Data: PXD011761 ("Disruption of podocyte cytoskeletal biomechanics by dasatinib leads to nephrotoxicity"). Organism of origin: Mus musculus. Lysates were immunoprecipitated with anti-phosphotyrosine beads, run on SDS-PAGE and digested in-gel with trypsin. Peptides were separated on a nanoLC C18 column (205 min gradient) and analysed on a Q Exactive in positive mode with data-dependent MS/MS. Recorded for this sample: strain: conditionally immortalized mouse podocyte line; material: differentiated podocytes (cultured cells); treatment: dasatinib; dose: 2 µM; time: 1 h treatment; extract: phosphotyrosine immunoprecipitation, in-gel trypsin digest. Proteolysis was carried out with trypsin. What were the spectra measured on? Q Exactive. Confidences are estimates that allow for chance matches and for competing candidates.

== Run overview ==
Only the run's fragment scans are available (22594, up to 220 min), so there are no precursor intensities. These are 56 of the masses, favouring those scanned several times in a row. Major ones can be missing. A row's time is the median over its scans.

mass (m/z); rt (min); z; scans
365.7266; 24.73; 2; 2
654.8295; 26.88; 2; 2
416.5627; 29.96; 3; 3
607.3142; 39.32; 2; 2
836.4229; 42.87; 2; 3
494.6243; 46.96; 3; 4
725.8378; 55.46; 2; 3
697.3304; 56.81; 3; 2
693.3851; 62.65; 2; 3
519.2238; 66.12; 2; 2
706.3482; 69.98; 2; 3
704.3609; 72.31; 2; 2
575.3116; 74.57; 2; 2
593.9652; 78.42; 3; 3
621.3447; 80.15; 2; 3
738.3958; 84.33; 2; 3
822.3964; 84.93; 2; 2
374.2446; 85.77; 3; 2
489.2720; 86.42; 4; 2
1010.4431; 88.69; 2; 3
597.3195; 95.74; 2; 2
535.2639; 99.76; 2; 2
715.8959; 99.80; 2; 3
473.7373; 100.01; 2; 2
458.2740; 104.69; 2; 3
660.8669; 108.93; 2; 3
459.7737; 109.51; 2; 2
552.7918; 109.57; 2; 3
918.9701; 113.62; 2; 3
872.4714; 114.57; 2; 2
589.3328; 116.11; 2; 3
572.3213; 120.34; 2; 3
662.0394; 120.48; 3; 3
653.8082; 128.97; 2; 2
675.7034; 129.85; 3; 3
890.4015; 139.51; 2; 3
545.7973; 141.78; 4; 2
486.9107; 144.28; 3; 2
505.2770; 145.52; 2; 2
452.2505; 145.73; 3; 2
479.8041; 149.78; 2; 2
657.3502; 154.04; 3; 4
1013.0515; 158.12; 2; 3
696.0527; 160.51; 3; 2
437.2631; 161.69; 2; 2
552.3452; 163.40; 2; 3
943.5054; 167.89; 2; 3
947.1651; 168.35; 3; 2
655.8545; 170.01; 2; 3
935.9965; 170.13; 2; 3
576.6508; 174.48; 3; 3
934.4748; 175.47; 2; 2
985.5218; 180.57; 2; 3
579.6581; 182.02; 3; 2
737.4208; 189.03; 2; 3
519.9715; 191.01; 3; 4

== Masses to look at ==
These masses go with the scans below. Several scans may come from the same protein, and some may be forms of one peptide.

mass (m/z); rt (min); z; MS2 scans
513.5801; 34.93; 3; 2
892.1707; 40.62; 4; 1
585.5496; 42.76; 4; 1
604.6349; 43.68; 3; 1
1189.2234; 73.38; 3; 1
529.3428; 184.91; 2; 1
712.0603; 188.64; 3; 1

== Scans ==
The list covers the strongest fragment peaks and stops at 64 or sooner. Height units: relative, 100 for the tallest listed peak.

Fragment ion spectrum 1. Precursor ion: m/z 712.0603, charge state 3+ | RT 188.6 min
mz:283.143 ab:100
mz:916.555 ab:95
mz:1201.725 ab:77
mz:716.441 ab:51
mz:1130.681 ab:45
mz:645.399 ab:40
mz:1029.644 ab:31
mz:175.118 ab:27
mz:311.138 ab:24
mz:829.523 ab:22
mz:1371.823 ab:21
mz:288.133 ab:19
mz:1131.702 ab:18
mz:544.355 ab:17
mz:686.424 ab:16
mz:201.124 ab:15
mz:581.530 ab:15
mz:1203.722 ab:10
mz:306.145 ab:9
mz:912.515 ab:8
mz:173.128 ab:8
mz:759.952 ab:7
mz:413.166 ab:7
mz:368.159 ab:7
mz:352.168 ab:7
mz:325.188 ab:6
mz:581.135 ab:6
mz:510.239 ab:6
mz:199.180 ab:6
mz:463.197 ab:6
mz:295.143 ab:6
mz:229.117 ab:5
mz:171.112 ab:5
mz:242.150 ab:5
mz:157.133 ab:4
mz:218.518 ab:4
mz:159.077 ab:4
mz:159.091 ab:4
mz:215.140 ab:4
First choice: YFGTFFGIATISLATGALKR (99%)
Protein: Plasminogen receptor (KT) (Plgrkt, Q9D3P8)
Ion assignments:
175.118: y1
544.355: y5
645.399: y6
716.441: y7
829.523: y8
916.555: y9
1029.644: y10
1130.681: y11
1201.725: y12
1371.823: y14
686.424: y14(2+)
759.952: y15(2+)
912.515: y18(2+)
311.138: b2
368.159: b3
283.143: a2
159.077: internal GT
171.112: internal GI
173.128: internal IS-CO
201.124: internal IS
215.140: internal TI
242.150: internal GIA
288.133: internal FGT-H2O
295.143: internal FF
306.145: internal FGT

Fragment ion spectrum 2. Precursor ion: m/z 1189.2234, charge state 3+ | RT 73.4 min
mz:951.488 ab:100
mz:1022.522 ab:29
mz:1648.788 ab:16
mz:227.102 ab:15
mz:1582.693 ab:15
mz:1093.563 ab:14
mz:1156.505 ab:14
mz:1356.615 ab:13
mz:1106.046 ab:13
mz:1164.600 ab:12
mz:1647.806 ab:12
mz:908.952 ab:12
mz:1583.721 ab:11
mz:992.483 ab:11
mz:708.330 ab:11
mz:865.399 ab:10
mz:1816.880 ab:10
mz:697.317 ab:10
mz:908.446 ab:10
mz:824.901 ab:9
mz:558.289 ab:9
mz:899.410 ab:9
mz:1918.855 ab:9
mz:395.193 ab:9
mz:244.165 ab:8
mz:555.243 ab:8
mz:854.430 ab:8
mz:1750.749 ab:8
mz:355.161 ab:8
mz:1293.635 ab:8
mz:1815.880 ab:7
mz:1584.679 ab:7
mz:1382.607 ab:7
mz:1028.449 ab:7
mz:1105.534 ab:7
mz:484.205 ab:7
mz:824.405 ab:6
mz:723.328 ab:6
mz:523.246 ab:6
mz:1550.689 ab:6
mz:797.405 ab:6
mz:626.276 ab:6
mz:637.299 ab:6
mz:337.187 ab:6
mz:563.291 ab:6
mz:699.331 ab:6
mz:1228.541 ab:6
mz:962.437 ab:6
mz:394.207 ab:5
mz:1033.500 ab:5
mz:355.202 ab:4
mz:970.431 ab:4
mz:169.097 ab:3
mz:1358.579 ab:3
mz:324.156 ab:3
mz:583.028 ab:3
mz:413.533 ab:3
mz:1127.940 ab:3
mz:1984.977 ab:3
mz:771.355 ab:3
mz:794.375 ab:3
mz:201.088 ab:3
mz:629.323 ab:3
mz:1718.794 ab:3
First choice: AEPEKSEGAAEEQPEPAPAPEQEAAAPGPAAGGEAPK (99%)
Protein: Brain acid soluble protein 1 (Basp1, Q91XV3)
Ion assignments:
244.165: y2
558.289: y6
629.323: y7
797.405: y9
854.430: y10
951.488: y11
1022.522: y12
1093.563: y13
1164.600: y14
1293.635: y15
1647.806: y18
824.405: y18(2+)
1815.880: y20
908.446: y20(2+)
992.483: y22(2+)
1105.534: y24(2+)
201.088: b2
771.355: b7
899.410: b9
970.431: b10
1228.541: b12
1356.615: b13
1582.693: b15
1750.749: b17
1918.855: b19
169.097: internal PA
227.102: internal EP
324.156: internal PEP
337.187: internal PAPA
355.161: internal EQP
394.207: internal PGPAA
395.193: internal PEPA
484.205: internal EEQP
555.243: internal PEQEA
626.276: internal PEQEAA
824.901: y18(2+) iso1
908.952: y20(2+) iso1
1816.880: y20 iso1

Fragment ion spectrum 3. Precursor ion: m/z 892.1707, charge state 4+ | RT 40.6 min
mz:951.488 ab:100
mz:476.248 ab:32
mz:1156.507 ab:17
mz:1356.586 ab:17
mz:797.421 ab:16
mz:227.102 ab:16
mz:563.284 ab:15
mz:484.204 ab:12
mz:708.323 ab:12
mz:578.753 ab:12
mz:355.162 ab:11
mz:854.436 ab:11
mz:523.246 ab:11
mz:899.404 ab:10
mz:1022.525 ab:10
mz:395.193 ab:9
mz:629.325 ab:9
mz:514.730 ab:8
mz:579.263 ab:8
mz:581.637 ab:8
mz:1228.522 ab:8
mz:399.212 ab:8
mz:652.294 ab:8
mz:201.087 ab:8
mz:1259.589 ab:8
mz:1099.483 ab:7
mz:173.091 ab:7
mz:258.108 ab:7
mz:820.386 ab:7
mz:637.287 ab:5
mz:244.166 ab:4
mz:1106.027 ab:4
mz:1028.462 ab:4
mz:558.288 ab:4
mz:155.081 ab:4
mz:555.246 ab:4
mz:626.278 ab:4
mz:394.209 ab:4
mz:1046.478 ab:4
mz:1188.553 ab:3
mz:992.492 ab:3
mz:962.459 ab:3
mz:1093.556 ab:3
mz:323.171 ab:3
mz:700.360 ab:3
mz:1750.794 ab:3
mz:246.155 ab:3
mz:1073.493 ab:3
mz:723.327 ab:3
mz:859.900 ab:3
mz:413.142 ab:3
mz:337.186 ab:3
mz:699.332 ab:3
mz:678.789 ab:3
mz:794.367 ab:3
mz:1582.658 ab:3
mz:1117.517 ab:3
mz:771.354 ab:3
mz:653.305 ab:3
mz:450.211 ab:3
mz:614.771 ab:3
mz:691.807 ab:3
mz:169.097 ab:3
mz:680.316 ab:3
Same neutral mass as scan 2, in a different charge state, but 33 min earlier. Shared peaks include scan 2's y6, y7, y9, y10, y11, y12, y13 and y22(2+).
First choice: AEPEKSEGAAEEQPEPAPAPEQEAAAPGPAAGGEAPK (90%)
Protein: Brain acid soluble protein 1 (Basp1, Q91XV3)
Ion assignments:
244.166: y2
558.288: y6
629.325: y7
700.360: y8
797.421: y9
399.212: y9(2+)
854.436: y10
951.488: y11
476.248: y11(2+)
1022.525: y12
1093.556: y13
992.492: y22(2+)
201.087: b2
771.354: b7
899.404: b9
450.211: b9(2+)
1099.483: b11
1228.522: b12
614.771: b12(2+)
1356.586: b13
678.789: b13(2+)
1750.794: b17
173.091: a2
155.081: internal PG
169.097: internal PA
227.102: internal EP
258.108: internal EQ
323.171: internal APGP
337.186: internal PAPA
355.162: internal EQP
394.209: internal PGPAA
395.193: internal PEPA
484.204: internal EEQP
563.284: internal PEPAPA
626.278: internal PEQEAA
652.294: internal PAPEQE

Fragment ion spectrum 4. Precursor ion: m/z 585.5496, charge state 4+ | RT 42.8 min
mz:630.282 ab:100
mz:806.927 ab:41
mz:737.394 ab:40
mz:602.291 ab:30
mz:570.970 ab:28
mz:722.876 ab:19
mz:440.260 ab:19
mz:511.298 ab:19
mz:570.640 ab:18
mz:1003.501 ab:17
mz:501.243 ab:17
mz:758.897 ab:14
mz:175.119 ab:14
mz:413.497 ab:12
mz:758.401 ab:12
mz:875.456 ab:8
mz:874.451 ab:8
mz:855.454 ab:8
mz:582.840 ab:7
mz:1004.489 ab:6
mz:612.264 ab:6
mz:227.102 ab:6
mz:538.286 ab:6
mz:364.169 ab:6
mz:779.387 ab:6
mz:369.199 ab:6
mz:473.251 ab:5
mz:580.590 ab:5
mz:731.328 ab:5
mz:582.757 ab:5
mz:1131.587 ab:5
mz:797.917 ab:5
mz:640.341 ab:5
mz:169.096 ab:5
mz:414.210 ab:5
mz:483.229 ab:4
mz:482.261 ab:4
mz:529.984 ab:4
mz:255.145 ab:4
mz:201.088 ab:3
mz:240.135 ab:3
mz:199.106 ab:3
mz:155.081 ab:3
First choice: RAEGSEPPAAELKEHPEAPAPR (99%)
Protein: Transmembrane protein 237 (Tmem237, Q3V0J1)
Ion assignments:
175.119: y1
440.260: y4
511.298: y5
640.341: y6
737.394: y7
369.199: y7(2+)
874.451: y8
1003.501: y9
1131.587: y10
722.876: y13(2+)
482.261: y13(3+)
758.401: y14(2+)
806.927: y15(2+)
538.286: y15(3+)
855.454: y16(2+)
570.640: y16(3+)
414.210: b4
501.243: b5
630.282: b6
364.169: b7(2+)
255.145: y2-NH3
797.917: y15-H2O(2+)
483.229: b5-H2O
612.264: b6-H2O
602.291: a6
169.096: internal PA
199.106: internal EP-CO
201.088: internal AE
227.102: internal EP
240.135: internal PAA
570.970: y16(3+) iso1
758.897: y14(2+) iso1
875.456: y8 iso1

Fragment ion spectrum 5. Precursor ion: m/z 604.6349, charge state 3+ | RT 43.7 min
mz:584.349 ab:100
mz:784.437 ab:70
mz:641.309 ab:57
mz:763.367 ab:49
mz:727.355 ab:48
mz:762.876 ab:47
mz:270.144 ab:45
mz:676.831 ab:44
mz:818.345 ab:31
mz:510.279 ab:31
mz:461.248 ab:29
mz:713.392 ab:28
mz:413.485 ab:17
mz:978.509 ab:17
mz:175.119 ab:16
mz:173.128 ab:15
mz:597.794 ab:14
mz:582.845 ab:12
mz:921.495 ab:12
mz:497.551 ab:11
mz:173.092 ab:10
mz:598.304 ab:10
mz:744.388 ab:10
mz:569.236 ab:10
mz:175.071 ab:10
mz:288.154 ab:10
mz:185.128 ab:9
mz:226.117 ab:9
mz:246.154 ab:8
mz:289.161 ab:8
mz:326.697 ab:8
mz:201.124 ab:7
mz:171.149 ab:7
First choice: SSLATASSEGHAEPVVNR (99%)
Protein: Transmembrane protein 237 (Tmem237, Q3V0J1)
Ion assignments:
175.119: y1
289.161: y2
584.349: y5
713.392: y6
784.437: y7
921.495: y8
461.248: y8(2+)
978.509: y9
597.794: y11(2+)
641.309: y12(2+)
676.831: y13(2+)
727.355: y14(2+)
762.876: y15(2+)
175.071: b2
288.154: b3
270.144: b3-H2O
173.092: internal AT
173.128: internal SL-CO
185.128: internal LA
201.124: internal SL

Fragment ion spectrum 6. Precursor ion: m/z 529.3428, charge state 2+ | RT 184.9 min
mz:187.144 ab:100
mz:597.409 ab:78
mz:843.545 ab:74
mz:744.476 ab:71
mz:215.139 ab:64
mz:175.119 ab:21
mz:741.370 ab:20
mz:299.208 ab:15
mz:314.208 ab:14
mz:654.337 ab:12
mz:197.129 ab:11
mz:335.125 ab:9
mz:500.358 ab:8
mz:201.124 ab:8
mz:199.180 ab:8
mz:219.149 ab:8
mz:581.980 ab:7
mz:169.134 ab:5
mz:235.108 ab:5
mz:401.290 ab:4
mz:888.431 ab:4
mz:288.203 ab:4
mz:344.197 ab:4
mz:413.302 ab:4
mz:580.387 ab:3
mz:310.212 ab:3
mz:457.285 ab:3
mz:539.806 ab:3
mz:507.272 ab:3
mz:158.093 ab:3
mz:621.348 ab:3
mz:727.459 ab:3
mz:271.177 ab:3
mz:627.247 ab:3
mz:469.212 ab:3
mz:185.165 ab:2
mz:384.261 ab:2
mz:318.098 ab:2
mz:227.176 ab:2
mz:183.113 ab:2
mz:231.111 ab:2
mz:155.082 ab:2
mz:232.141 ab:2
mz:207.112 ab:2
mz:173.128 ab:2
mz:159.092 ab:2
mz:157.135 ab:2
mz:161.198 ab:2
First choice: TLVFPVLIR (99%)
Protein: 3-oxo-5-alpha-steroid 4-dehydrogenase 1 (Srd5a1, Q68FF9)
Ion assignments:
175.119: y1
288.203: y2
401.290: y3
500.358: y4
597.409: y5
299.208: y5(2+)
744.476: y6
843.545: y7
215.139: b2
314.208: b3
158.093: y1-NH3
271.177: y2-NH3
384.261: y3-NH3
580.387: y5-NH3
197.129: b2-H2O
187.144: a2
199.180: internal LI-CO
227.176: internal LI
310.212: internal PVL
344.197: internal VFP
457.285: internal LVFP

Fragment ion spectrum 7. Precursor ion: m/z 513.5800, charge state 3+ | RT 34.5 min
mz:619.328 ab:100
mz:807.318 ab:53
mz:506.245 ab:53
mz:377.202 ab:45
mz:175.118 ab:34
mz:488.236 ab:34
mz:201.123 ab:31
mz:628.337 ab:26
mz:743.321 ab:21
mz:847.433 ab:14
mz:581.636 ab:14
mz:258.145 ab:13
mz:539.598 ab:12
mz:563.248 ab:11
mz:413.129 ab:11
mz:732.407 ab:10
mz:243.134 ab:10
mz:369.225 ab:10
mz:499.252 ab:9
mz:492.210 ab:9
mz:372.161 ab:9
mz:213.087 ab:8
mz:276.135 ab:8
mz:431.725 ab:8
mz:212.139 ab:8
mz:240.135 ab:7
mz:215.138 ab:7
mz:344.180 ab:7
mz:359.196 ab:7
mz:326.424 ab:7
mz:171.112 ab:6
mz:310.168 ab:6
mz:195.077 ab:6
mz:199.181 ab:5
First choice: M[Oxidation]KSEAEDILETEK (99%)
Protein: Plasminogen receptor (KT) (Plgrkt, Q9D3P8)
Ion assignments:
377.202: y3
506.245: y4
619.328: y5
310.168: y5(2+)
732.407: y6
847.433: y7
276.135: b2
492.210: b4
563.248: b5
807.318: b7
258.145: y2-H2O
359.196: y3-H2O
488.236: y4-H2O
212.139: b2-CH4SO
499.252: b5-CH4SO
743.321: b7-CH4SO
215.138: internal LE-CO
243.134: internal LE
344.180: internal LET

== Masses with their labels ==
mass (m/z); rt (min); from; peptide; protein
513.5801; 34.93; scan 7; M[Oxidation]KSEAEDILETEK; Plgrkt
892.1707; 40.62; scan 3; AEPEKSEGAAEEQPEPAPAPEQEAAAPGPAAGGEAPK; Basp1
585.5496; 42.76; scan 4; RAEGSEPPAAELKEHPEAPAPR; Tmem237
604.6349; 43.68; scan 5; SSLATASSEGHAEPVVNR; Tmem237
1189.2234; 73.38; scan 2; AEPEKSEGAAEEQPEPAPAPEQEAAAPGPAAGGEAPK; Basp1
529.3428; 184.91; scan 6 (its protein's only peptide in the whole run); TLVFPVLIR; Srd5a1 (rests on one peptide)
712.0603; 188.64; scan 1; YFGTFFGIATISLATGALKR; Plgrkt

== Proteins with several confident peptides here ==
- Scans 1 and 7: 2 peptides of Plasminogen receptor (KT) (Plgrkt, Q9D3P8). These scans cover residues 56-75 and 106-118 of its 147 residues.
- Scans 4 and 5: 2 peptides of Transmembrane protein 237 (Tmem237, Q3V0J1). These scans cover residues 66-105 of its 427 residues.